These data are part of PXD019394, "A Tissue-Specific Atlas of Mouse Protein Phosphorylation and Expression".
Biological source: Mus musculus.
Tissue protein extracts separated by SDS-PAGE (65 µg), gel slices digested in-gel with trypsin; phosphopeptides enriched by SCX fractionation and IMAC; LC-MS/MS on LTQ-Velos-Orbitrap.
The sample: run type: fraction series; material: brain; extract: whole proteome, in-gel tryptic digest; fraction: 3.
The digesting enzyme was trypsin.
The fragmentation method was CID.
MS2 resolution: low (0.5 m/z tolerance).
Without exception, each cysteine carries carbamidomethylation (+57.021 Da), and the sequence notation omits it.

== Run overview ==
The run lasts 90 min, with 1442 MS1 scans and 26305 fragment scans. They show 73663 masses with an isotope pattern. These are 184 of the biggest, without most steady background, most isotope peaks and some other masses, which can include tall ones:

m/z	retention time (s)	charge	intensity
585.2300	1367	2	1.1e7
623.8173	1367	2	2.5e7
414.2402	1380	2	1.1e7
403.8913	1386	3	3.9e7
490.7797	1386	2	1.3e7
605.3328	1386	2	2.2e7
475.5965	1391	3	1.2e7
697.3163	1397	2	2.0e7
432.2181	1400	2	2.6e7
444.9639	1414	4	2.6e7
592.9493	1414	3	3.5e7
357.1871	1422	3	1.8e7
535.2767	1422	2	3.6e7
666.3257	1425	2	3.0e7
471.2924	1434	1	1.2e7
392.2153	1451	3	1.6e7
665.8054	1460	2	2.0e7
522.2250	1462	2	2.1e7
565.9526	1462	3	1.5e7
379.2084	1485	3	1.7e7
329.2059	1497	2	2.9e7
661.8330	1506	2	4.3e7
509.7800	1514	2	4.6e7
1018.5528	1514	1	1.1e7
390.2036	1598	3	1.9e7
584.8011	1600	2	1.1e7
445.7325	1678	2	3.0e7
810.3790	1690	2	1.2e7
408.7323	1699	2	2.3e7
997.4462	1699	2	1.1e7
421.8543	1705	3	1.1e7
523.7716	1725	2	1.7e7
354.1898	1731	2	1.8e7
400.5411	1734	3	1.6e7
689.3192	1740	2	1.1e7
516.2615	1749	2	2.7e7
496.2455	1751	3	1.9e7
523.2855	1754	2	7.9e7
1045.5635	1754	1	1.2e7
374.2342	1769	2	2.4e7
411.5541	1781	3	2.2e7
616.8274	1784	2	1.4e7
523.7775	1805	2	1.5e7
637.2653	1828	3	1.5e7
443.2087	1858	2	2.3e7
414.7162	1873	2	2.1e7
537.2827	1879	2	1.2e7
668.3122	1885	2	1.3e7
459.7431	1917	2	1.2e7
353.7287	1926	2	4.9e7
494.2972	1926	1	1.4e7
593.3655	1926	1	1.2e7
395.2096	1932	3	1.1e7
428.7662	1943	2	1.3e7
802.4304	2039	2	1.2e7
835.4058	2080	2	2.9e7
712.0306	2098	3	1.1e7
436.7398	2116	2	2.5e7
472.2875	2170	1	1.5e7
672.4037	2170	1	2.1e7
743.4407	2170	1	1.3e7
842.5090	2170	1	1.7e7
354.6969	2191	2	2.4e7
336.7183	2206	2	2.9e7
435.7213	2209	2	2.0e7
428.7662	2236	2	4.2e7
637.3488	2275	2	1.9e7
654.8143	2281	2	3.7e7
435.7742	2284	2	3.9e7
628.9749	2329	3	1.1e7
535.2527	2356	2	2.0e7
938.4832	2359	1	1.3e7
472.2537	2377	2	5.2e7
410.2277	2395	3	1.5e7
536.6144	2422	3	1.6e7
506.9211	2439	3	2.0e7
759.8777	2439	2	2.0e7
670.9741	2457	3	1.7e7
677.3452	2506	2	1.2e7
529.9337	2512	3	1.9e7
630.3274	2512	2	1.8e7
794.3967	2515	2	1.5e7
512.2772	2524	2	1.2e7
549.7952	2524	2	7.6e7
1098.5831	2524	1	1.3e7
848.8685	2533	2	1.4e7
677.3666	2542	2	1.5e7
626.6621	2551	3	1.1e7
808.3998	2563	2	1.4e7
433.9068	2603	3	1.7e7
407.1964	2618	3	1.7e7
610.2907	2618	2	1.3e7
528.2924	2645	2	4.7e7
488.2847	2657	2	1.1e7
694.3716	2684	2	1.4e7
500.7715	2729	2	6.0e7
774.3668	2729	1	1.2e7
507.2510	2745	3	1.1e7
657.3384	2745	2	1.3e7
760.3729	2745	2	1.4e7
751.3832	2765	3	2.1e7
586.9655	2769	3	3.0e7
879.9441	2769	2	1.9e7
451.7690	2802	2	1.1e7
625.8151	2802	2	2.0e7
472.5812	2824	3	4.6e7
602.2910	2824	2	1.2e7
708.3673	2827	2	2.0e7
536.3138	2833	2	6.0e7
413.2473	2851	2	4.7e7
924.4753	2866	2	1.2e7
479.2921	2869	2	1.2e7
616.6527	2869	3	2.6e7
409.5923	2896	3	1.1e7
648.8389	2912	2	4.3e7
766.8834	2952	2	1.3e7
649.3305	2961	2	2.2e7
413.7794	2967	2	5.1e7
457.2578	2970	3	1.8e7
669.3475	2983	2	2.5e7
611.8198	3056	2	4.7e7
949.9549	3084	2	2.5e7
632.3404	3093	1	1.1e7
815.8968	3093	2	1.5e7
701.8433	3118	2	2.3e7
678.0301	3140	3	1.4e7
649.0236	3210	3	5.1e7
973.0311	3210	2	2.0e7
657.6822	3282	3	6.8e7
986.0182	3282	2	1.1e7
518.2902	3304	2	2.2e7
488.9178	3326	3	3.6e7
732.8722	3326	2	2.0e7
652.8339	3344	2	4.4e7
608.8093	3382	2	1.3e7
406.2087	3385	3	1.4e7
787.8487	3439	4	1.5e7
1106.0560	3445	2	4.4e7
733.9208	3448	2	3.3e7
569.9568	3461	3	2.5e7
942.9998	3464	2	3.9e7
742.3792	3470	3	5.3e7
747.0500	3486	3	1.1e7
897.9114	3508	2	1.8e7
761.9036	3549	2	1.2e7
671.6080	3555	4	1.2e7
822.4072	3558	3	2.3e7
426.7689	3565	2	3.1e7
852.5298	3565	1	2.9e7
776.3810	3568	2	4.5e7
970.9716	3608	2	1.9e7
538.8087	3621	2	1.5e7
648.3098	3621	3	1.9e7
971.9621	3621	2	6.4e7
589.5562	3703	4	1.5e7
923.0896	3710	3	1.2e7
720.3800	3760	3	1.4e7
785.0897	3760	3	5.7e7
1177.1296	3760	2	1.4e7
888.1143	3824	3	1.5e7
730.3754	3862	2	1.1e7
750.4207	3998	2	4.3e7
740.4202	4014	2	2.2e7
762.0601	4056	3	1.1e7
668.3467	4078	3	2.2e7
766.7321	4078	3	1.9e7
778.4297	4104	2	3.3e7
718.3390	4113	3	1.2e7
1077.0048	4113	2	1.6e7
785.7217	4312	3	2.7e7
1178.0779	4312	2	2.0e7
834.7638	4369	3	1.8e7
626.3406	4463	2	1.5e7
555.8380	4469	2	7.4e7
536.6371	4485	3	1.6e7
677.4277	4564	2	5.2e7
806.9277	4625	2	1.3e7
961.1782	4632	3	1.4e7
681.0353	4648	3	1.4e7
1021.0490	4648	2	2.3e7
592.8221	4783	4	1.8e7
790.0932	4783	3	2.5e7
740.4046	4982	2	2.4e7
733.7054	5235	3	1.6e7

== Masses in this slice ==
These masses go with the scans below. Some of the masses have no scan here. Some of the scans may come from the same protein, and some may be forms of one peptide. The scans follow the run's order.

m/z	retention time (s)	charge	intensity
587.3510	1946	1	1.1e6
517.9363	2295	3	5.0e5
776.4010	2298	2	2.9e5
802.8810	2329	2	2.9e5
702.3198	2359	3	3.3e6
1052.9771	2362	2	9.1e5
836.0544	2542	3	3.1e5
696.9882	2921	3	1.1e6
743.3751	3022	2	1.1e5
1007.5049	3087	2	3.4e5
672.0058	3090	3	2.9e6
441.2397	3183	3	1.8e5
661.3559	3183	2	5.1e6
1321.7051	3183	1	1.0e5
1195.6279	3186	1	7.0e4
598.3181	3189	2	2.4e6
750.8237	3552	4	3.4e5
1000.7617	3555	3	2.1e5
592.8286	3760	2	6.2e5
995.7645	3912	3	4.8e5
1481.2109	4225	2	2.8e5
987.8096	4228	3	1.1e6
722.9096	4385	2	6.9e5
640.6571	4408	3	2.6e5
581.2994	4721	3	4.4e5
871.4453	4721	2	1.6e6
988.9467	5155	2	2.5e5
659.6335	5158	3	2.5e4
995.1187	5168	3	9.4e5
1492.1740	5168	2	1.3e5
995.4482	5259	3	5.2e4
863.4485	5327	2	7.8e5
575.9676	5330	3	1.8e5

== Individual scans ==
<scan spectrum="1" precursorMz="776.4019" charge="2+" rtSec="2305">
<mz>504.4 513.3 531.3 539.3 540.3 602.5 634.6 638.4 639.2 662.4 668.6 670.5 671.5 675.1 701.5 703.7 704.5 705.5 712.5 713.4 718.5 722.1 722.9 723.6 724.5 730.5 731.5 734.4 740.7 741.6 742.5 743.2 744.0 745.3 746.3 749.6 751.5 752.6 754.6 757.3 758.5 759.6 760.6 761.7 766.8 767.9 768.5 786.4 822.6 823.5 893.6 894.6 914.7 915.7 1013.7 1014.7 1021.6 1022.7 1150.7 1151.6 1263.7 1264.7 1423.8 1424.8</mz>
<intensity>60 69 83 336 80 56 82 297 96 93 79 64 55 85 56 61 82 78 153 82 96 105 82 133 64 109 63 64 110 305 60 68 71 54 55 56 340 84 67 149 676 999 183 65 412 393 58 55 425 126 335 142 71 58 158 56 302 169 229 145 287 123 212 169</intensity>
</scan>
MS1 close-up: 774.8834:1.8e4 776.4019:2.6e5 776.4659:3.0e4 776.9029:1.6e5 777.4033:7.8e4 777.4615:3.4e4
Plausible peptides: {"KCLEQAALVNYSR": "99%"}
Source protein: Calcium-dependent secretion activator 1 (Cadps, Q80TJ1)
Peaks accounted for: b4-H2O (513.3), b4 (531.3), y4 (539.3), y4 M+1 (540.3), y5 (638.4), y5 M+1 (639.2), y12 2+ or b6-H2O (712.5), b6 (730.5), b6 M+1 (731.5), y6-NH3 (734.4), y6 (751.5), y6 M+1 (752.6), y7 (822.6), y7 M+1 (823.5), y8 (893.6), y8 M+1 (894.6), b8 (914.7), b9 (1013.7), b9 M+1 (1014.7), y9 (1021.6), y9 M+1 (1022.7), y10 (1150.7), y10 M+1 (1151.6), y11 (1263.7), y11 M+1 (1264.7), y12 (1423.8), y12 M+1 (1424.8)

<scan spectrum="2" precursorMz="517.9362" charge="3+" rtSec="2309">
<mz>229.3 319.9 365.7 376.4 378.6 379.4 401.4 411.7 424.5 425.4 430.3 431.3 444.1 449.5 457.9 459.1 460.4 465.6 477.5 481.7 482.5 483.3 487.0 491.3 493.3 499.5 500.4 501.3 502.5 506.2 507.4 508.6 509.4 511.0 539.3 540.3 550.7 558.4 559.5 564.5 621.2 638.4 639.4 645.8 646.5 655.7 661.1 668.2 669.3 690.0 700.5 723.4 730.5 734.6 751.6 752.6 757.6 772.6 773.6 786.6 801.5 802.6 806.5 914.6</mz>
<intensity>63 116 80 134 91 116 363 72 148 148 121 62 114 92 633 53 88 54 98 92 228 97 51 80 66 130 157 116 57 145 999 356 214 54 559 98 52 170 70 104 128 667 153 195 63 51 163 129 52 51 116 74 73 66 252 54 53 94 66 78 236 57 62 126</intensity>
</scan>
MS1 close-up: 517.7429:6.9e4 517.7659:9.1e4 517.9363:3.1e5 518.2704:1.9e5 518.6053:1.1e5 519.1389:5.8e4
The same neutral mass as scan 1, in a different charge state and at about the same time. The peaks in common include that scan's b6, b8, y4, y5 and y6.
Plausible peptides: {"KCLEQAALVNYSR": "99%"}
Source protein: Calcium-dependent secretion activator 1 (Cadps, Q80TJ1)
Peaks accounted for: y5 2+ (319.9), b6 2+ (365.7), y6 2+ (376.4), b7 2+ (401.4), y7 2+ (411.7), y3 (425.4), b8 2+ (457.9), b9 2+ (507.4), y4 (539.3), y4 M+1 (540.3), b10 2+ (564.5), y5 (638.4), y5 M+1 (639.4), b11 2+ (645.8), b6 (730.5), y6 (751.6), y6 M+1 (752.6), b7 (801.5), b7 M+1 (802.6), b8 (914.6)

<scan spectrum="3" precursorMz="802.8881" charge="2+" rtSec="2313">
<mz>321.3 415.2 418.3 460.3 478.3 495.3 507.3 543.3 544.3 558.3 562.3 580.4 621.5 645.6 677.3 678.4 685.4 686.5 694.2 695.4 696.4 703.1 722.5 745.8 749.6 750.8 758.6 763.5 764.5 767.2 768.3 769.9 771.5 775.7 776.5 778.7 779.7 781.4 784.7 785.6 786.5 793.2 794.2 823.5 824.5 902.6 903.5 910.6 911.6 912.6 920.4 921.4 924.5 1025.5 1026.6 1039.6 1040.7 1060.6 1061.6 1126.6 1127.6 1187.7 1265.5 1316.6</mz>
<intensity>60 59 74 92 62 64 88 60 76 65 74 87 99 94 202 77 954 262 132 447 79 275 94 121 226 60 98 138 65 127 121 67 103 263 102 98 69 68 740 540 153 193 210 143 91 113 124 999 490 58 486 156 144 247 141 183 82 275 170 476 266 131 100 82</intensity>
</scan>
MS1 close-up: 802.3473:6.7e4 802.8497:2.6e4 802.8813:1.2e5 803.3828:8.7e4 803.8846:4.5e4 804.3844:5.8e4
Plausible peptides: {"TVDYTDPQPGLEGGR": "99%"}
Source protein: Calcium-dependent secretion activator 1 (Cadps, Q80TJ1)
Peaks accounted for: y4 (418.3), b5-H2O (562.3), b5 (580.4), y12 2+ (645.6), b6-H2O (677.3), b6-H2O M+1 (678.4), y7 (685.4), y7 M+1 (686.5), b6 (695.4), b6 M+1 (696.4), y13 2+ (703.1), precursor-H2O 2+ (794.2), y9 (910.6), y9 M+1 (911.6), b8 (920.4), b8 M+1 (921.4), y10 (1025.5), y10 M+1 (1026.6), y11 (1126.6), y11 M+1 (1127.6), b11 (1187.7), b12 (1316.6)

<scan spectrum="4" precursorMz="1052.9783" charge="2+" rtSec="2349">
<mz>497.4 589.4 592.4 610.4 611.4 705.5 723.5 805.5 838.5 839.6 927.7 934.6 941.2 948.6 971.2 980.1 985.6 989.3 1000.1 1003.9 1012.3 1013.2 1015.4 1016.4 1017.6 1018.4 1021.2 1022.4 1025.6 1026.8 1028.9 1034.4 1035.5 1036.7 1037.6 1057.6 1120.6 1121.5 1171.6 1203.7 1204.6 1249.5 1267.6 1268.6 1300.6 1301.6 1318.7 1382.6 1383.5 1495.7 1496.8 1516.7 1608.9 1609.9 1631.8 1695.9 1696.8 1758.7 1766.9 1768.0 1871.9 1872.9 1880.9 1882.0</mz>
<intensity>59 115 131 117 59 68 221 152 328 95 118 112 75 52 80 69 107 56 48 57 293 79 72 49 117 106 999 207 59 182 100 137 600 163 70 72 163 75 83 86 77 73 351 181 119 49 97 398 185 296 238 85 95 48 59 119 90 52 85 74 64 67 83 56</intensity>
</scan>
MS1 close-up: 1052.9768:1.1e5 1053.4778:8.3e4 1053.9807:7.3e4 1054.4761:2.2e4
Plausible peptides: {"SHNASIIDM(ox)GEESENQLSK": "99%"}
Source protein: Calcium-dependent secretion activator 1 (Cadps, Q80TJ1)
Peaks accounted for: b5 (497.4), y5 (589.4), b6-H2O (592.4), b6 (610.4), b6 M+1 (611.4), b7-H2O (705.5), b7 (723.5), y7 (805.5), b8 (838.5), b8 M+1 (839.6), y8 (934.6), y17 2+ (941.2), b18 2+ (980.1), b9 (985.6), b10-NH3 (1025.6), y10 (1120.6), y10 M+1 (1121.5), b11 (1171.6), y11-H2O (1249.5), y11 (1267.6), y11 M+1 (1268.6), b12 (1300.6), b12 M+1 (1301.6), y12 (1382.6), y12 M+1 (1383.5), y13 (1495.7), y13 M+1 (1496.8), b14 (1516.7), y14 (1608.9), y14 M+1 (1609.9), y15 (1695.9), y15 M+1 (1696.8), b16 (1758.7), y16 (1766.9), y16 M+1 (1768.0), b17 (1871.9), b17 M+1 (1872.9), y17 (1880.9), y17 M+1 (1882.0)

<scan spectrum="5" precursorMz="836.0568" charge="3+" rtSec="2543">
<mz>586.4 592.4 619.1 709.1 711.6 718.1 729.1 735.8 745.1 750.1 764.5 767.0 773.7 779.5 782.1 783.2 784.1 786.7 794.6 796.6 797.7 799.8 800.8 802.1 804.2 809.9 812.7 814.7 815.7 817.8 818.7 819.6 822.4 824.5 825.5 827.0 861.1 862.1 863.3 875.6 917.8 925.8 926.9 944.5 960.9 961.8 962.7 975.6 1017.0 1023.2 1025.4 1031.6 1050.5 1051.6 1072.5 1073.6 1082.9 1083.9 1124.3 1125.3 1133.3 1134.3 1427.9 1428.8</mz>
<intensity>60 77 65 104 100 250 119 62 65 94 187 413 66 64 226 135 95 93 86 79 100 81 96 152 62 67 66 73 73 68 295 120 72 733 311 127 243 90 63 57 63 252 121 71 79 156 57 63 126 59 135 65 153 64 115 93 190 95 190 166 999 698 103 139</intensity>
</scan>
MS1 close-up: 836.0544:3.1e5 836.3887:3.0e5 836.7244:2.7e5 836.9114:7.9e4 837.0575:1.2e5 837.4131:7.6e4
Plausible peptides: {"LQTDQAEASKPTWGTQGDFSTTH": "99%"}
Source protein: Calcium-dependent secretion activator 1 (Cadps, Q80TJ1)
Peaks accounted for: b5 (586.4), y5 (592.4), y11 2+ (619.1), y13 2+ (718.1), b13 2+ (729.1), y7 (764.5), y14 2+ (782.1), y16 2+ (861.1), y17 2+ (925.8), b9 (944.5), y18 2+ (960.9), y19 2+ (1025.4), b19 2+ (1031.6), y10 (1050.5), y10 M+1 (1051.6), b10 (1072.5), b10 M+1 (1073.6), y20 2+ (1082.9), y21 2+ (1133.3)

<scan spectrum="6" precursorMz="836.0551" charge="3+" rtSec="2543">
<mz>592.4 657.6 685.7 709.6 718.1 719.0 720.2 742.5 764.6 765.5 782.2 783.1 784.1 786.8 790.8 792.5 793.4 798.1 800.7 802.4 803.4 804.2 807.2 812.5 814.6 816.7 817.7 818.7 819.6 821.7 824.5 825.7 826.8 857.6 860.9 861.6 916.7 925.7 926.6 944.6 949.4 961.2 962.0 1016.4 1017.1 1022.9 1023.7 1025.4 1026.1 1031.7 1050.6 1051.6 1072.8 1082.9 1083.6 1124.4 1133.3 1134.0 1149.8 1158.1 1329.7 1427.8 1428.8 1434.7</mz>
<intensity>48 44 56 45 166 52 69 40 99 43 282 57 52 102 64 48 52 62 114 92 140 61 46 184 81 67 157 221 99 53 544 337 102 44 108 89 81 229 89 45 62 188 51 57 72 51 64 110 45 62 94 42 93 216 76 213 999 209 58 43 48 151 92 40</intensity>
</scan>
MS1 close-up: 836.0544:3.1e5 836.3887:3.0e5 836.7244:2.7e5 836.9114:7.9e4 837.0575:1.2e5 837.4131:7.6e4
The same precursor as scan 5 and at about the same time. Shared peaks include scan 5's y10, y13 2+, y14 2+, y17 2+, y18 2+, y19 2+, y20 2+ and y21 2+.
Plausible peptides: {"LQTDQAEASKPTWGTQGDFSTTH": "99%"}
Source protein: Calcium-dependent secretion activator 1 (Cadps, Q80TJ1)
Peaks accounted for: y5 (592.4), b6 (657.6), y13 2+ (718.1), y7 (764.6), y7 M+1 (765.5), y14 2+ (782.2), b7 (786.8), b8 (857.6), y17-H2O 2+ or a9 (916.7), y17 2+ (925.7), b9 (944.6), y18 2+ (961.2), y19 2+ (1025.4), b19 2+ (1031.7), y10 (1050.6), y10 M+1 (1051.6), b10 (1072.8), y20 2+ (1082.9), y21-H2O 2+ (1124.4), y21 2+ (1133.3)

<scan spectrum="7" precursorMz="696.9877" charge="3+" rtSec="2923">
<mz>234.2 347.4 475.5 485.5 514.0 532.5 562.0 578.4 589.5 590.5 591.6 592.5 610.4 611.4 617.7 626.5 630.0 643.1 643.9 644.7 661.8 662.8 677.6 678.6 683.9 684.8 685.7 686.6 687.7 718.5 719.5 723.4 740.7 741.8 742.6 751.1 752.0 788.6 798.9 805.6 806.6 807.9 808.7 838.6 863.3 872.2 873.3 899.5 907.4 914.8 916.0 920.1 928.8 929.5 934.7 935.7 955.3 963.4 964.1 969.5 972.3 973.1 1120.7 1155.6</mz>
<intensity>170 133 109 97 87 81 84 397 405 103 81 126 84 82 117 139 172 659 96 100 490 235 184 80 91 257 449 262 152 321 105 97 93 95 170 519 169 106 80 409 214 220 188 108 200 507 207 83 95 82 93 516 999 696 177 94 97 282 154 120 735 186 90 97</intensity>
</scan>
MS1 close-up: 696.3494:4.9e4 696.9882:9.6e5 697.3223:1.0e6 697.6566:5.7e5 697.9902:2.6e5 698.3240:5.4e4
Relative to scan 4, the neutral mass is about 16.00 Da lighter. Recurring here: scan 4's b6, b7, b8, y5, y7, y8 and y10. Shifted by that mass, divided by the ion's charge: scan 4's b9 to 969.5, b11 to 1155.6, b18 2+ to 972.3.
Plausible peptides: {"SHNASIIDMGEESENQLSK": "99%"}
Source protein: Calcium-dependent secretion activator 1 (Cadps, Q80TJ1)
Peaks accounted for: y2 (234.2), y3 (347.4), y4 (475.5), b9 2+ (485.5), b10 2+ (514.0), y9 2+ (532.5), b11 2+ (578.4), y5 (589.5), y5 M+1 (590.5), b6-H2O (592.5), b6 (610.4), y11 2+ (626.5), b12 2+ (643.1), b13-H2O 2+ (677.6), y12 2+ (683.9), y6 (718.5), y6 M+1 (719.5), b7 (723.4), y13 2+ (740.7), b14 2+ (751.1), y7 (805.6), y7 M+1 (806.6), b15 2+ (807.9), b8 (838.6), b16 2+ (872.2), b17 2+ (928.8), y8 (934.7), y8 M+1 (935.7), b9 (969.5), b18 2+ (972.3), y10 (1120.7), b11 (1155.6)

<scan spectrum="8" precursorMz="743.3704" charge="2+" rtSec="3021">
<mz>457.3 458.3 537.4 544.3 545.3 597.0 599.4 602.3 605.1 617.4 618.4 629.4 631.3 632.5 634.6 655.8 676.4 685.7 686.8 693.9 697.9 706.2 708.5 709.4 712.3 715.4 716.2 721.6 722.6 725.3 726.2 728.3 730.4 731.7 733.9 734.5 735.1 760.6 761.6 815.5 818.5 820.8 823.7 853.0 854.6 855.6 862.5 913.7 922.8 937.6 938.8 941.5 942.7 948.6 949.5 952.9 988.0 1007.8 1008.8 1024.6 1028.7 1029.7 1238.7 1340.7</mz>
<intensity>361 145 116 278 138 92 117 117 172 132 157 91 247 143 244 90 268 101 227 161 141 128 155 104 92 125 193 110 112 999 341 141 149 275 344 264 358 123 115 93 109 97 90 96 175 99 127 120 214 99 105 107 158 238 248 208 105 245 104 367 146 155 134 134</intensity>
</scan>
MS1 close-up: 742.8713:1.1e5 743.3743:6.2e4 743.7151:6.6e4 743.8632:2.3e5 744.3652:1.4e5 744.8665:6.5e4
Plausible peptides: {"IYFLSTESSPQGR isolated at M+1": "55%", "IYFLSTESSPQ(deam)GR": "25%", "other": "20%"}
The extra dalton could be deamidation or an isotope peak.
Source protein: Inactive dipeptidyl peptidase 10 (Dpp10, Q6NXK7), if the peptide is right
Peaks accounted for under the best match: y4 (457.3), y4 M+1 (458.3), b4 (537.4), y5 (544.3), y11 2+ (605.1), y6 (631.3), b6 (725.3), b6 M+1 (726.2), precursor-H2O 2+ (733.9), y7 (760.6), b7 (854.6), b7 M+1 (855.6), b8 (941.5), y9 (948.6), b9 (1028.7)

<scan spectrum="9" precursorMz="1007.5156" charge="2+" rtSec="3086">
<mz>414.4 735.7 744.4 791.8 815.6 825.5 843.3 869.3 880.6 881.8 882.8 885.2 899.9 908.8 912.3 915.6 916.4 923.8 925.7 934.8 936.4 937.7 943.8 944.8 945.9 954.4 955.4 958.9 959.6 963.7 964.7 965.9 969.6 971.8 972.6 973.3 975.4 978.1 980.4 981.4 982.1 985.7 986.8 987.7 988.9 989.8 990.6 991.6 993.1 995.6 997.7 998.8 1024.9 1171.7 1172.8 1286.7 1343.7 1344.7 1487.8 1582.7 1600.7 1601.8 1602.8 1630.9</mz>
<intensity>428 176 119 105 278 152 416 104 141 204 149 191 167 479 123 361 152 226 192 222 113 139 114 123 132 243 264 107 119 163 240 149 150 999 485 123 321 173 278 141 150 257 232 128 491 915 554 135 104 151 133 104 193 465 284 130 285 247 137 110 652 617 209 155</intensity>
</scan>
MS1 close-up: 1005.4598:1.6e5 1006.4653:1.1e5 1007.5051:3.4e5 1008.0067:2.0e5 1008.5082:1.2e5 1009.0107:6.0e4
Plausible peptides: {"PTWGTQGDFSTTHALPAVK": "90%"}
Source protein: Calcium-dependent secretion activator 1 (Cadps, Q80TJ1)
Peaks accounted for: y4 (414.4), b14 2+ (744.4), y16 2+ or a8 (815.6), b8-H2O (825.5), b8 (843.3), y17 2+ (908.8), y9 (937.7), b9-NH3 (973.3), y11 (1171.7), y11 M+1 (1172.8), y12 (1286.7), y13 (1343.7), y13 M+1 (1344.7), b14 (1487.8), b15-H2O (1582.7), b15 (1600.7), b15 M+1 (1601.8)

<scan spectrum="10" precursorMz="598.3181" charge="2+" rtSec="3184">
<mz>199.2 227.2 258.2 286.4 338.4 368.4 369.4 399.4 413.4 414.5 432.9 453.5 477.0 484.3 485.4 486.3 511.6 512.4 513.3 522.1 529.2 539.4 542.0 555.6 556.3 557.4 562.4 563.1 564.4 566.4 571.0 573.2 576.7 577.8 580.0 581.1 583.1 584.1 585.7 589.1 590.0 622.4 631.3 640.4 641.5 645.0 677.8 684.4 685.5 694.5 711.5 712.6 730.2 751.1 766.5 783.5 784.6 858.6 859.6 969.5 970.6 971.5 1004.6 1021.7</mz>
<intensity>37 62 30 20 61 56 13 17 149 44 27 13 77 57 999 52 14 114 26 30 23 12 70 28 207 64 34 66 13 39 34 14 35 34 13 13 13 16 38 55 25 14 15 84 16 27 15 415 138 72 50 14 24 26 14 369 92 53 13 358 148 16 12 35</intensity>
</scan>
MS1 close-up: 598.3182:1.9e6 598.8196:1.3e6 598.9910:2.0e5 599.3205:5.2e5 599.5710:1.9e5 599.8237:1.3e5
Plausible peptides: {"ILWVQAM(ox)YR": "99%"}
Source protein: Calcium-dependent secretion activator 1 (Cadps, Q80TJ1) (or a close relative)
Peaks accounted for: a2 (199.2), b2 (227.2), y2 (338.4), b3 (413.4), b3 M+1 (414.5), y3 or y7 2+ (485.4), b4 (512.4), b4 M+1 (513.3), y8 2+ (542.0), y4 (556.3), y4 M+1 (557.4), b5 (640.4), b5 M+1 (641.5), y5 (684.4), y5 M+1 (685.5), b6-NH3 (694.5), b6 (711.5), b6 M+1 (712.6), y6 (783.5), y6 M+1 (784.6), b7 (858.6), b7 M+1 (859.6), y7 (969.5), y7 M+1 (970.6), b8 (1021.7)

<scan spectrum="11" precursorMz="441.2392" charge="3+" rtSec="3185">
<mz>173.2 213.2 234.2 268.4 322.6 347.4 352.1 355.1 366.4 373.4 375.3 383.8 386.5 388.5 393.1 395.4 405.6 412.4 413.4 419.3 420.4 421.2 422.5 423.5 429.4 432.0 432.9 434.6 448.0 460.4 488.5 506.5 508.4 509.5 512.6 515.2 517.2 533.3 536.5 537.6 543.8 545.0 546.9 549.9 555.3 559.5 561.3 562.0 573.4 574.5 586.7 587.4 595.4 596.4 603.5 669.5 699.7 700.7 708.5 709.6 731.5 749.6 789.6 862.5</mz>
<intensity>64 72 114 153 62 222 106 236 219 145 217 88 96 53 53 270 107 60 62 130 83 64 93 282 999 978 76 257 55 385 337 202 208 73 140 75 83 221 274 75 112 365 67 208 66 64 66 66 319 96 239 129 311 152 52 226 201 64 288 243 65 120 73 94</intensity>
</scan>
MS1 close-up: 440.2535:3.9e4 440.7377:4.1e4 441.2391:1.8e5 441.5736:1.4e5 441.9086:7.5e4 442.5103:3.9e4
Plausible peptides: {"MTASAASELILSK": "99%"}
Source protein: Calcium-dependent secretion activator 1 (Cadps, Q80TJ1)
Peaks accounted for: y2 (234.2), y3 (347.4), y6 2+ (352.1), b8-H2O 2+ (366.4), b8 2+ (375.3), y7 2+ (395.4), b9 2+ (432.0), y4 (460.4), b10 2+ (488.5), b6-H2O (515.2), b6 (533.3), b11 2+ (545.0), y5 (573.4), y5 M+1 (574.5), b8 (749.6), y7 (789.6), b9 (862.5)

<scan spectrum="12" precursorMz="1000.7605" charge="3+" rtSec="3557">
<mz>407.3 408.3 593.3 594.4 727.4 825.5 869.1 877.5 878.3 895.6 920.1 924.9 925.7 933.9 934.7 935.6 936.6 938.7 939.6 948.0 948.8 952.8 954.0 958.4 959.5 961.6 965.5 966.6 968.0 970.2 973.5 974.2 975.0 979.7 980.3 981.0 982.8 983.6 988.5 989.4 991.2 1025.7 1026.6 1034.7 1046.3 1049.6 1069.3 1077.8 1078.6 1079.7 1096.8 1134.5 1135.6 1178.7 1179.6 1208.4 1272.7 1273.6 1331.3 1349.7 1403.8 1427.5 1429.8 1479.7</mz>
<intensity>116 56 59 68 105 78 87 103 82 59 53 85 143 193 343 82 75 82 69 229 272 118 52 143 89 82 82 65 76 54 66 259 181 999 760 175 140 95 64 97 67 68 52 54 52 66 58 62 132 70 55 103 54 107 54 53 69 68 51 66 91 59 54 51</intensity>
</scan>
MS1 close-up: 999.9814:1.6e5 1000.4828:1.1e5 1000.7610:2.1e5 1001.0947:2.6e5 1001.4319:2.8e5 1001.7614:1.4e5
Plausible peptides: {"HGM(ox)DEFISSNPCNFDHASLFEM(ox)VQR": "99%"}
Source protein: Calcium-dependent secretion activator 1 (Cadps, Q80TJ1)
Peaks accounted for: y6 (825.5), y15-H2O 2+ (924.9), y15 2+ (933.9), y7 (938.7), b16 2+ (952.8), b17-H2O 2+ (979.7), b17 2+ (988.5), y16 2+ (991.2), y17 2+ (1034.7), b10 or y19 2+ (1134.5), y20 2+ (1208.4), y21 2+ (1272.7), b23 2+ (1349.7), y23 2+ (1403.8)

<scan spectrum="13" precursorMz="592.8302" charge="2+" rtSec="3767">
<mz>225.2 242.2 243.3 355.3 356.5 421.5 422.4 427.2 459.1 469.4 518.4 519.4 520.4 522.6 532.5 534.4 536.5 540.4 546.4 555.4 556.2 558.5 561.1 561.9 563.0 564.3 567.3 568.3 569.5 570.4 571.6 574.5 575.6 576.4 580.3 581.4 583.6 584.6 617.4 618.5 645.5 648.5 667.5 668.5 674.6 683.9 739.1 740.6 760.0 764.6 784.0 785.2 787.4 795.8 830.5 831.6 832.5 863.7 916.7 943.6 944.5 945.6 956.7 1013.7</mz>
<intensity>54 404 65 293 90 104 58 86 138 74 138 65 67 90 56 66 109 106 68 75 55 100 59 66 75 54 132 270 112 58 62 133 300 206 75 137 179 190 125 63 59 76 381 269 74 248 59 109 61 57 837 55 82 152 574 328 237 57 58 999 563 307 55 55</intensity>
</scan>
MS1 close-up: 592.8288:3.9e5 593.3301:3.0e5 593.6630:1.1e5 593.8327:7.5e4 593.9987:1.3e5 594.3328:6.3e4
Plausible peptides: {"LQLYVFVM(ox)R": "99%"}
Source protein: Calcium-dependent secretion activator 1 (Cadps, Q80TJ1)
Peaks accounted for: b2-NH3 (225.2), b2 (242.2), b3 (355.3), b3 M+1 (356.5), y3 (421.5), b4 (518.4), b4 M+1 (519.4), y8 2+ (536.5), y4 (568.3), y4 M+1 (569.5), b5 (617.4), b5 M+1 (618.5), y5 (667.5), b6 (764.6), y6 (830.5), y6 M+1 (831.6), b7 (863.7), y7 (943.6), y7 M+1 (944.5)

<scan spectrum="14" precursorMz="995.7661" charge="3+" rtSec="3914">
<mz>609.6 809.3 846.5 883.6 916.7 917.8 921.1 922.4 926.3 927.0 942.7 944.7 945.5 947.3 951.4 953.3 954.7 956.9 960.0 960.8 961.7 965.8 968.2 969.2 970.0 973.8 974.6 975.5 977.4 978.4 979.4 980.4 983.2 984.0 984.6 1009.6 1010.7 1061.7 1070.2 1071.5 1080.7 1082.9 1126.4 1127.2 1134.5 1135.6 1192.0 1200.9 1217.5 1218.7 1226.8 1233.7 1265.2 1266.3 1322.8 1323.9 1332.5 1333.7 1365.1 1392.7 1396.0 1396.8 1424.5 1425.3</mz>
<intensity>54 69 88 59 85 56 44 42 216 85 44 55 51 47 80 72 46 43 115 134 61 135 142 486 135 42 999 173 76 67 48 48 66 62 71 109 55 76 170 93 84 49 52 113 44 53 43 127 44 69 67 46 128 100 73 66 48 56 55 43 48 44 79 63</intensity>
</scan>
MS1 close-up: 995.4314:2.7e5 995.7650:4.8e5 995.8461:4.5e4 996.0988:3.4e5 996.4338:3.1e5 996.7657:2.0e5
Plausible peptides: {"HGM(ox)DEFISSNPCN(deam)FDHASLFEMVQR": "45%", "HGM(ox)DEFISSN(deam)PCNFDHASLFEMVQR": "30%", "HGM(ox)DEFISSNPCNFDHASLFEMVQR isolated at M+1": "15%"}
Source protein: Calcium-dependent secretion activator 1 (Cadps, Q80TJ1)
Peaks accounted for under the best match: b7 (846.5), y15 2+ (926.3), y16-H2O 2+ (974.6), y8 (1009.6), y8 M+1 (1010.7), y9 (1080.7), y19 2+ (1127.2), b10 (1134.5), y20 2+ (1200.9), y21 2+ (1265.2), y22 2+ (1322.8)

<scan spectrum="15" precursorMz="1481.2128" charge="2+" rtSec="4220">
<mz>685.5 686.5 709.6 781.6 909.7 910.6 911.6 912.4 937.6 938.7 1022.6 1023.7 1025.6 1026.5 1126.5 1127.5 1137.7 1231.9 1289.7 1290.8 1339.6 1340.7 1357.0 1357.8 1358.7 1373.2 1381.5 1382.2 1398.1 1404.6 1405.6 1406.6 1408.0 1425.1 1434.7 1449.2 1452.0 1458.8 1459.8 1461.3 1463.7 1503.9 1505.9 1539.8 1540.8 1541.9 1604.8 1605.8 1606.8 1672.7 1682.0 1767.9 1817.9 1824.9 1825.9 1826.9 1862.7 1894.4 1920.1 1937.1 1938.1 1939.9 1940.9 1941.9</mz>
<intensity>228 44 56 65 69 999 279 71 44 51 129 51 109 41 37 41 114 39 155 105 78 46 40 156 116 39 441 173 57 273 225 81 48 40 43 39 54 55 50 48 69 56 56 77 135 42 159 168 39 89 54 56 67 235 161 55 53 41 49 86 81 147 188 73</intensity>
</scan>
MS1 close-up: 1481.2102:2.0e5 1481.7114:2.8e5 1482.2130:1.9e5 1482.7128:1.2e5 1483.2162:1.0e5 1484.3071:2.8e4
Relative to scan 3, this peptide measures about 1356.65 Da heavier. The peaks in common include scan 3's y7, y9, y10 and y11. Shifted by that mass, divided by the ion's charge: that scan's b5 to 1937.1 (b17 here), y13 2+ to 1381.5 (y25 2+ here).
Plausible peptides: {"AEPQELLQLDGYTVDYTDPQPGLEGGR": "99%"}
Source protein: Calcium-dependent secretion activator 1 (Cadps, Q80TJ1)
Peaks accounted for: y7 (685.5), y7 M+1 (686.5), b7 (781.6), b8 (909.7), y9 (910.6), y9 M+1 (911.6), b9 (1022.6), b9 M+1 (1023.7), y10 (1025.6), y10 M+1 (1026.5), y11 (1126.5), b10 (1137.7), y12 (1289.7), y12 M+1 (1290.8), b12-H2O (1339.6), b12 (1357.8), b12 M+1 (1358.7), y25 2+ (1381.5), y13 (1404.6), y13 M+1 (1405.6), b13 (1458.8), b13 M+1 (1459.8), y14 (1503.9), b14-H2O (1539.8), b14-NH3 (1540.8), b14-NH3 M+1 (1541.9), y15 (1604.8), y15 M+1 (1605.8), y16 (1767.9), b16-H2O (1817.9), y17 (1824.9), y17 M+1 (1825.9), b17-NH3 (1920.1), b17 (1937.1), b17 M+1 (1938.1), y18 (1939.9), y18 M+1 (1940.9)

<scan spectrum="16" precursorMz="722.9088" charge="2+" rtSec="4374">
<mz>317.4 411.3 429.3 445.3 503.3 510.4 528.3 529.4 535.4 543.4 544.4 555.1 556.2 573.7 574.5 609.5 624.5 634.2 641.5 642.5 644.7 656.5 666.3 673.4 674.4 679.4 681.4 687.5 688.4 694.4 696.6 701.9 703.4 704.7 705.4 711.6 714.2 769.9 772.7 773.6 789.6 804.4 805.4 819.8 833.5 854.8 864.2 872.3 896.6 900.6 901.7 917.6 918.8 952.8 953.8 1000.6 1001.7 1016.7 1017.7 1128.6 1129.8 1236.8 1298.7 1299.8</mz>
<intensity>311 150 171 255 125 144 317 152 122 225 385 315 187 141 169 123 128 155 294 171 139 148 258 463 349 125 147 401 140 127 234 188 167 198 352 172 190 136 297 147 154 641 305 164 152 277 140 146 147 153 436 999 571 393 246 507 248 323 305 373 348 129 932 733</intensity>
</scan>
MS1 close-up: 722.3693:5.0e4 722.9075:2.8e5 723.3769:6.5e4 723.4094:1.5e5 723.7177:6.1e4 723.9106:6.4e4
Plausible peptides: {"SLEVVIMEVQGLK": "99%"}
Source protein: Calcium-dependent secretion activator 1 (Cadps, Q80TJ1)
Peaks accounted for: y3 (317.4), b4-H2O (411.3), b4 (429.3), y4 (445.3), b5-H2O (510.4), b5 (528.3), y5 (544.4), b6 (641.5), y6-NH3 (656.5), y6 (673.4), precursor-H2O 2+ (714.2), b7 (772.7), b7 M+1 (773.6), y7 (804.4), y7 M+1 (805.4), y8-NH3 (900.6), b8 (901.7), y8 (917.6), y8 M+1 (918.8), b9 (1000.6), b9 M+1 (1001.7), y9 (1016.7), b10 (1128.6), b12 (1298.7), b12 M+1 (1299.8)

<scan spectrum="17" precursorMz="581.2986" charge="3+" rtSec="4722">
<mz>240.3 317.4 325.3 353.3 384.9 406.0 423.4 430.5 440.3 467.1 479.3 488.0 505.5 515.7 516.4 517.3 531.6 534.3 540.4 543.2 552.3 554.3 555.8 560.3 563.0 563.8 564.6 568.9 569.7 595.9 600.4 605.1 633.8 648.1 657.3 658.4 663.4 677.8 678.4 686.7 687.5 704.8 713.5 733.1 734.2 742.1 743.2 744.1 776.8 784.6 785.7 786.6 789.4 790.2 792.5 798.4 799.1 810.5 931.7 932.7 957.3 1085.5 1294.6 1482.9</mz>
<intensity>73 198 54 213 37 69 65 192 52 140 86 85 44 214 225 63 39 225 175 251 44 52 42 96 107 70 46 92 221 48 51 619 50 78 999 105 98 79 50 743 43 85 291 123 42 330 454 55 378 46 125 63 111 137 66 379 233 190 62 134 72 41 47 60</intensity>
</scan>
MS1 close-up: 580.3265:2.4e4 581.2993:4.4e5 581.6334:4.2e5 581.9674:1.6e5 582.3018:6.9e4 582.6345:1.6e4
Plausible peptides: {"EQLYEM(ox)FQNILGIK": "99%"}
Source protein: Calcium-dependent secretion activator 1 (Cadps, Q80TJ1)
Peaks accounted for: b2-H2O (240.3), y3 (317.4), b3-H2O (353.3), y4 (430.5), y8 2+ (467.1), b7 2+ (479.3), b4-H2O (516.4), b4 (534.3), y9 2+ (540.4), b8 2+ or y5 (543.2), y10-H2O 2+ (595.9), b9 2+ (600.4), y10 2+ (605.1), b10-H2O 2+ (648.1), b10 2+ or y6 (657.3), b5 (663.4), y11 2+ (686.7), b11 2+ (713.5), b12-H2O 2+ (733.1), b12 2+ (742.1), y12 2+ (743.2), y7 (785.7), y7 M+1 (786.6), b13-H2O 2+ (789.4), b6-H2O (792.5), b13 2+ (798.4), b6 (810.5), y8 (932.7), b7 (957.3), b8 (1085.5), b10-H2O (1294.6), b12 (1482.9)

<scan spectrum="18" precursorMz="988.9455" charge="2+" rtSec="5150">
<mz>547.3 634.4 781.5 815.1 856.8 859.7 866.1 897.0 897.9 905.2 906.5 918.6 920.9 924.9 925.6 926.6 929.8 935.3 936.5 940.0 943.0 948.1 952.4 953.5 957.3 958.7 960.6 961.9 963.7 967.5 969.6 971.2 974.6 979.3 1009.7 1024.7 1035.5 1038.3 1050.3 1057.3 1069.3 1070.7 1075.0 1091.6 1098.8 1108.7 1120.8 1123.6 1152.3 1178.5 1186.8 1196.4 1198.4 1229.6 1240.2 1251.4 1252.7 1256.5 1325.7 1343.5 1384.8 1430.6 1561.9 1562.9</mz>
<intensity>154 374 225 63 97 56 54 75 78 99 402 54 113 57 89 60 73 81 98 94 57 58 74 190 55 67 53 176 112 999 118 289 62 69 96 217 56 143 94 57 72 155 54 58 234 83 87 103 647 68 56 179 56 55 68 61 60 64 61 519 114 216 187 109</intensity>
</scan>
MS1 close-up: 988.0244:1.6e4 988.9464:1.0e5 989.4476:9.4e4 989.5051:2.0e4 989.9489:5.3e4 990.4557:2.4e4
Plausible peptides: {"LNDSYSCLGWFSPGQVF": "90%"}
Source protein: Calcium-dependent secretion activator 1 (Cadps, Q80TJ1) (or a close relative)
Peaks accounted for: y5 (547.3), y6 (634.4), y7 (781.5), b8-H2O (935.3), b8-NH3 (936.5), b8 (953.5), y8 (967.5), y9 (1024.7), b10-H2O (1178.5), b10 (1196.4), b11-H2O (1325.7), b11 (1343.5), y12 (1384.8), b12 (1430.6)

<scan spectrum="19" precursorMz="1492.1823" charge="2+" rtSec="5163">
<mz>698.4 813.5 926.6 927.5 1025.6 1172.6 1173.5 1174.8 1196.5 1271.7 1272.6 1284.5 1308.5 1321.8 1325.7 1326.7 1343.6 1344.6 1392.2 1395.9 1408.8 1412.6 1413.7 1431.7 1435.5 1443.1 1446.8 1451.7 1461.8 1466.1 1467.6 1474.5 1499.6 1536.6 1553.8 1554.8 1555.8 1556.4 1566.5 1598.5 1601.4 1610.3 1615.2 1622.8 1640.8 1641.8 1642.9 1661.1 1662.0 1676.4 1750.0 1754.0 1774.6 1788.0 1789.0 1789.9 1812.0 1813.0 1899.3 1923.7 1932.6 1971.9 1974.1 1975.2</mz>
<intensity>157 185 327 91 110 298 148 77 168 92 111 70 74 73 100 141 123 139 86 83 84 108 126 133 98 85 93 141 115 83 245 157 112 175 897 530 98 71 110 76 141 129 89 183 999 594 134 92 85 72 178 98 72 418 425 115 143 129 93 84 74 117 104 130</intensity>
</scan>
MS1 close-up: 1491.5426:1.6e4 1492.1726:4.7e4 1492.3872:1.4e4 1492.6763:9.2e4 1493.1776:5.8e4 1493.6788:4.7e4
Relative to scan 18, the neutral mass is about 1006.47 Da heavier. Shared peaks include that scan's b10 and b11. Shifted by that mass: scan 18's y5 to 1553.8 (y13 here), y6 to 1640.8 (y14 here), y7 to 1788.0 (y15 here), y8 to 1974.1 (y16 here).
Plausible peptides: {"LNDSYSCLGWFSPGQVFVLDEYCAR": "90%"}
Source protein: Calcium-dependent secretion activator 1 (Cadps, Q80TJ1) (or a close relative)
Peaks accounted for: y5 (698.4), y6 (813.5), y7 (926.6), y7 M+1 (927.5), y8 (1025.6), y9 (1172.6), y9 M+1 (1173.5), b10 (1196.5), y10 (1271.7), b11-H2O (1325.7), b11-NH3 (1326.7), b11 (1343.6), b12-H2O (1412.6), b12-NH3 (1413.7), y13 (1553.8), y13 M+1 (1554.8), y14-H2O (1622.8), y14 (1640.8), y14 M+1 (1641.8), y15 (1788.0), y15 M+1 (1789.0), b16 (1812.0), b16 M+1 (1813.0), y16 (1974.1), y16 M+1 (1975.2)

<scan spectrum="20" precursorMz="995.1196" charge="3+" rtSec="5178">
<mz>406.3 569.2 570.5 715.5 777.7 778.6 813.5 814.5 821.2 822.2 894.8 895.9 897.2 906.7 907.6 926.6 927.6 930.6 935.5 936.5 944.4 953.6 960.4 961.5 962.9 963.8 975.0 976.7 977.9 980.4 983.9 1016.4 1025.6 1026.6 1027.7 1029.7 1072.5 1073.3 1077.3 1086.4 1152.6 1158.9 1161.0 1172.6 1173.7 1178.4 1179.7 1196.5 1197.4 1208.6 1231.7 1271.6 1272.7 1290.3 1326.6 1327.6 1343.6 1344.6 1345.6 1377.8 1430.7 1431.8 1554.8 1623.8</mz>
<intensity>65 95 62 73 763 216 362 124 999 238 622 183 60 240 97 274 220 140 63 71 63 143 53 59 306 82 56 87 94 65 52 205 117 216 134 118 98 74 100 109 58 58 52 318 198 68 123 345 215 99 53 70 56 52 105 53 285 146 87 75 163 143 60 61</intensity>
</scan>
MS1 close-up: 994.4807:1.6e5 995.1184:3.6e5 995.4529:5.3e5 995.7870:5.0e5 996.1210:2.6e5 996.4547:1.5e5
Same neutral mass as scan 19, in a different charge state and at about the same time. The peaks in common include that scan's b11, y6, y7, y8, y9 and y10.
Plausible peptides: {"LNDSYSCLGWFSPGQVFVLDEYCAR": "99%"}
Source protein: Calcium-dependent secretion activator 1 (Cadps, Q80TJ1) (or a close relative)
Peaks accounted for: y3 (406.3), y4 (569.2), y13 2+ (777.7), y6 (813.5), y6 M+1 (814.5), y14 2+ (821.2), y15 2+ (894.8), b16 2+ (906.7), y7 (926.6), b8-H2O (935.5), b8-NH3 (936.5), b8 (953.6), y17 2+ (1016.4), y8 (1025.6), b18 2+ (1029.7), y18 2+ (1072.5), b19-H2O 2+ (1077.3), b19 2+ (1086.4), y19 2+ (1152.6), y9 (1172.6), y9 M+1 (1173.7), b10-H2O (1178.4), b10-NH3 (1179.7), b10 or y20 2+ (1196.5), y10 (1271.6), y10 M+1 (1272.7), b11-NH3 (1326.6), b11-NH3 M+1 (1327.6), b11 (1343.6), b11 M+1 (1344.6), b12 (1430.7), b12 M+1 (1431.8), y14-NH3 (1623.8)

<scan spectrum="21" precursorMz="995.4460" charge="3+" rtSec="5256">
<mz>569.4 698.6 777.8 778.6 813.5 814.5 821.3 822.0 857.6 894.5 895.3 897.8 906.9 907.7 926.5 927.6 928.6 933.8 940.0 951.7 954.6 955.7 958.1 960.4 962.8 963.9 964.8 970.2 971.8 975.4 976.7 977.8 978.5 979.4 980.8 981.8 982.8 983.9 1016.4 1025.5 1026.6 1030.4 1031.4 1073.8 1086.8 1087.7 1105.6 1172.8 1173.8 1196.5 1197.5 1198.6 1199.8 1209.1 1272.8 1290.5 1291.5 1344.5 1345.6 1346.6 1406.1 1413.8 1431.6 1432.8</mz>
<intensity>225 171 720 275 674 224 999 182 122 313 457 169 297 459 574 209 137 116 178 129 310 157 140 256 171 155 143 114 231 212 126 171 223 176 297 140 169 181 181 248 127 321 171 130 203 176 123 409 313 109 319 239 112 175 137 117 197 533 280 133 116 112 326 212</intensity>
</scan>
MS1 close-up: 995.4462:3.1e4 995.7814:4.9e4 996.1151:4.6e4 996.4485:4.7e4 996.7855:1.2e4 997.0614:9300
Against scan 19, the neutral mass is about 0.97 Da heavier. The peaks in common include scan 19's y5, y6, y7, y8 and y9.
Plausible peptides: {"LN(deam)DSYSCLGWFSPGQVFVLDEYCAR": "65%", "other": "35%"}
Source protein: Calcium-dependent secretion activator 1 (Cadps, Q80TJ1) (or a close relative), if the peptide is right
Peaks accounted for: y4 (569.4), y5 (698.6), y13 2+ (777.8), y6 (813.5), y6 M+1 (814.5), y14 2+ (821.3), b15 2+ (857.6), y15 2+ (894.5), y7 (926.5), y7 M+1 (927.6), b8 (954.6), b8 M+1 (955.7), b17-H2O 2+ (971.8), b17 2+ (980.8), y17 2+ (1016.4), y8 (1025.5), y8 M+1 (1026.6), b18 2+ (1030.4), b19 2+ (1086.8), y9 (1172.8), y9 M+1 (1173.8), y20 2+ (1196.5), b10 (1197.5), b10 M+1 (1198.6), b22 2+ (1290.5), b11 (1344.5), b11 M+1 (1345.6), b12 (1431.6), b12 M+1 (1432.8)

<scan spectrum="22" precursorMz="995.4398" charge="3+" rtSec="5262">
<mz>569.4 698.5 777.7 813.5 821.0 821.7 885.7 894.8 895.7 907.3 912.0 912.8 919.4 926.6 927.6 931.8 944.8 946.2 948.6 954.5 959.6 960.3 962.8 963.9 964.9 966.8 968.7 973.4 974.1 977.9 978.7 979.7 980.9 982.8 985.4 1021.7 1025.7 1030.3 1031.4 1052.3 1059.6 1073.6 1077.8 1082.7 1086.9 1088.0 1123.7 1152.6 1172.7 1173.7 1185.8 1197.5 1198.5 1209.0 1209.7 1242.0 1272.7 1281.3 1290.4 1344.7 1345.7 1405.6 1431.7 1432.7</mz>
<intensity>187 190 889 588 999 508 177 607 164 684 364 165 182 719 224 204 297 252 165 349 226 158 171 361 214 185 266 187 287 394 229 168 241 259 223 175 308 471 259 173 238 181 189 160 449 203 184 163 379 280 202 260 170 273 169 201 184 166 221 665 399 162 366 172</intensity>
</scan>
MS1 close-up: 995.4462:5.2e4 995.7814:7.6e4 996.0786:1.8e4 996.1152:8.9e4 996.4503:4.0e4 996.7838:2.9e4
Relative to scan 19, this peptide measures about 0.95 Da heavier. Shared peaks include that scan's y5, y6, y7, y8 and y9.
Plausible peptides: {"LN(deam)DSYSCLGWFSPGQVFVLDEYCAR": "80%", "other": "20%"}
Source protein: Calcium-dependent secretion activator 1 (Cadps, Q80TJ1) (or a close relative), if the peptide is right
Peaks accounted for: y4 (569.4), y5 (698.5), y13 2+ (777.7), y6 (813.5), y14 2+ (821.0), y15 2+ (894.8), b16 2+ (907.3), y7 (926.6), y7 M+1 (927.6), b8 (954.5), b17 2+ (980.9), y8 (1025.7), b18 2+ (1030.3), b19-H2O 2+ (1077.8), b19 2+ (1086.9), y19 2+ (1152.6), y9 (1172.7), y9 M+1 (1173.7), b10 (1197.5), b10 M+1 (1198.5), b21 2+ (1209.0), b22-H2O 2+ (1281.3), b22 2+ (1290.4), b11 (1344.7), b11 M+1 (1345.7), b12 (1431.7), b12 M+1 (1432.7)

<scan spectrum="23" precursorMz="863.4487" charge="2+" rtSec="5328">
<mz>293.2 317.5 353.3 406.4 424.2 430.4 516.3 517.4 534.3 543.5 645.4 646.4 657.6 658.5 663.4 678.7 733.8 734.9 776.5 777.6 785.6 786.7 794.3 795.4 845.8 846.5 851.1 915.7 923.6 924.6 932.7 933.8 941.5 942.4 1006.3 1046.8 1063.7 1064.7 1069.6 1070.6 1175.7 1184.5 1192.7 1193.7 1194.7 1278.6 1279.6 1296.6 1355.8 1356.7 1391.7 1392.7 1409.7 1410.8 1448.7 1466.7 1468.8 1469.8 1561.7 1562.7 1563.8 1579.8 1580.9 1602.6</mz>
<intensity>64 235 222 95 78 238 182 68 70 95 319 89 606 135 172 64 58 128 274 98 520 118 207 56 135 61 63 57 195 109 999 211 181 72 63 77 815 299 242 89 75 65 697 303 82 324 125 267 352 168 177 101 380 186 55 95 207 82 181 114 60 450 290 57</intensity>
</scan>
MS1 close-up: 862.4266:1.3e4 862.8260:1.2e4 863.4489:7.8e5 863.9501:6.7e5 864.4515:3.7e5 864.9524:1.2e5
Against scan 17, this peptide measures about 15.99 Da lighter. Shared peaks include scan 17's b4, b5, y3, y4, y7 and y8. Moved by the same mass, divided by the ion's charge: that scan's b6 to 794.3, b7 to 941.5, b8 to 1069.6, b12 to 1466.7, y11 2+ to 678.7.
Plausible peptides: {"EQLYEMFQNILGIK": "99%"}
Source protein: Calcium-dependent secretion activator 1 (Cadps, Q80TJ1)
Peaks accounted for: y3 (317.5), b3-H2O (353.3), y4 (430.4), b4-H2O (516.3), b4 (534.3), y5 (543.5), b5-H2O (645.4), y6 (657.6), y6 M+1 (658.5), b5 (663.4), y11 2+ (678.7), y12 2+ (734.9), b6-H2O (776.5), b6-H2O M+1 (777.6), y7 (785.6), y7 M+1 (786.7), b6 (794.3), b6 M+1 (795.4), y8-NH3 (915.7), b7-H2O (923.6), b7-H2O M+1 (924.6), y8 (932.7), y8 M+1 (933.8), b7 (941.5), b7 M+1 (942.4), y9 (1063.7), y9 M+1 (1064.7), b8 (1069.6), b8 M+1 (1070.6), y10-NH3 (1175.7), y10 (1192.7), y10 M+1 (1193.7), b10-H2O (1278.6), b10 (1296.6), y11 (1355.8), y11 M+1 (1356.7), b11-H2O (1391.7), b11 (1409.7), b11 M+1 (1410.8), b12-H2O (1448.7), b12 (1466.7), y12 (1468.8), y12 M+1 (1469.8), b13 (1579.8), b13 M+1 (1580.9)

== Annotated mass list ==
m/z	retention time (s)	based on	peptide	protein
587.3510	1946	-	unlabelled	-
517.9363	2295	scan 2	KCLEQAALVNYSR	Cadps
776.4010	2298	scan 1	KCLEQAALVNYSR	Cadps
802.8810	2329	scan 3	TVDYTDPQPGLEGGR	Cadps
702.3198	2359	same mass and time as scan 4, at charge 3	SHNASIIDM(ox)GEESENQLSK	Cadps
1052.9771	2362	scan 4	SHNASIIDM(ox)GEESENQLSK	Cadps
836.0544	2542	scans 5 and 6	LQTDQAEASKPTWGTQGDFSTTH	Cadps
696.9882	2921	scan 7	SHNASIIDMGEESENQLSK	Cadps
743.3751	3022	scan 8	IYFLSTESSPQGR isolated at M+1 (uncertain)	Dpp10, if the peptide is right
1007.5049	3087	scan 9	PTWGTQGDFSTTHALPAVK	Cadps
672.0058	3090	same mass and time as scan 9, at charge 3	PTWGTQGDFSTTHALPAVK	Cadps
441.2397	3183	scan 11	MTASAASELILSK	Cadps
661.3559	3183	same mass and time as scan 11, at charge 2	MTASAASELILSK	Cadps
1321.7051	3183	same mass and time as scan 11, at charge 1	MTASAASELILSK	Cadps
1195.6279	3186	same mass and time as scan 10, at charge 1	ILWVQAM(ox)YR	Cadps (or a close relative)
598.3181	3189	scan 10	ILWVQAM(ox)YR	Cadps (or a close relative)
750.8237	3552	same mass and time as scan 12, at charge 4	HGM(ox)DEFISSNPCNFDHASLFEM(ox)VQR	Cadps
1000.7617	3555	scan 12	HGM(ox)DEFISSNPCNFDHASLFEM(ox)VQR	Cadps
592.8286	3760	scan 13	LQLYVFVM(ox)R	Cadps
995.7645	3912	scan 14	HGM(ox)DEFISSNPCN(deam)FDHASLFEMVQR (modification uncertain)	Cadps
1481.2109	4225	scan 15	AEPQELLQLDGYTVDYTDPQPGLEGGR	Cadps
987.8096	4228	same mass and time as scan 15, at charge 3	AEPQELLQLDGYTVDYTDPQPGLEGGR	Cadps
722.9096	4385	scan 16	SLEVVIMEVQGLK	Cadps
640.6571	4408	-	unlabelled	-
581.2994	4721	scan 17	EQLYEM(ox)FQNILGIK	Cadps
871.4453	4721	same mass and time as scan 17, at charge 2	EQLYEM(ox)FQNILGIK	Cadps
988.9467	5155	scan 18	LNDSYSCLGWFSPGQVF	Cadps (or a close relative)
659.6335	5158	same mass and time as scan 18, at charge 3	LNDSYSCLGWFSPGQVF	Cadps (or a close relative)
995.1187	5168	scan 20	LNDSYSCLGWFSPGQVFVLDEYCAR	Cadps (or a close relative)
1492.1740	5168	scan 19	LNDSYSCLGWFSPGQVFVLDEYCAR	Cadps (or a close relative)
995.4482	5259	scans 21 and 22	LN(deam)DSYSCLGWFSPGQVFVLDEYCAR (uncertain)	Cadps (or a close relative), if the peptide is right
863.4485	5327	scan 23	EQLYEMFQNILGIK	Cadps
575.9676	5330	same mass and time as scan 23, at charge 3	EQLYEMFQNILGIK	Cadps

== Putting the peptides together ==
- Scans 1, 2, 3, 4, 5, 6, 7, 9, 10, 11, 12, 13, 14, 15, 16, 17, 18, 19, 20 and 23: 14 peptides of Calcium-dependent secretion activator 1 (Cadps, Q80TJ1). These scans cover residues 117-125, 256-282, 371-389, 397-409, 429-457, 562-588, 611-619, 665-689, 696-720 and 842-854 of its 1355 residues. 3 of the peptides could also come from a close relative. Scans 21 and 22 may belong here too.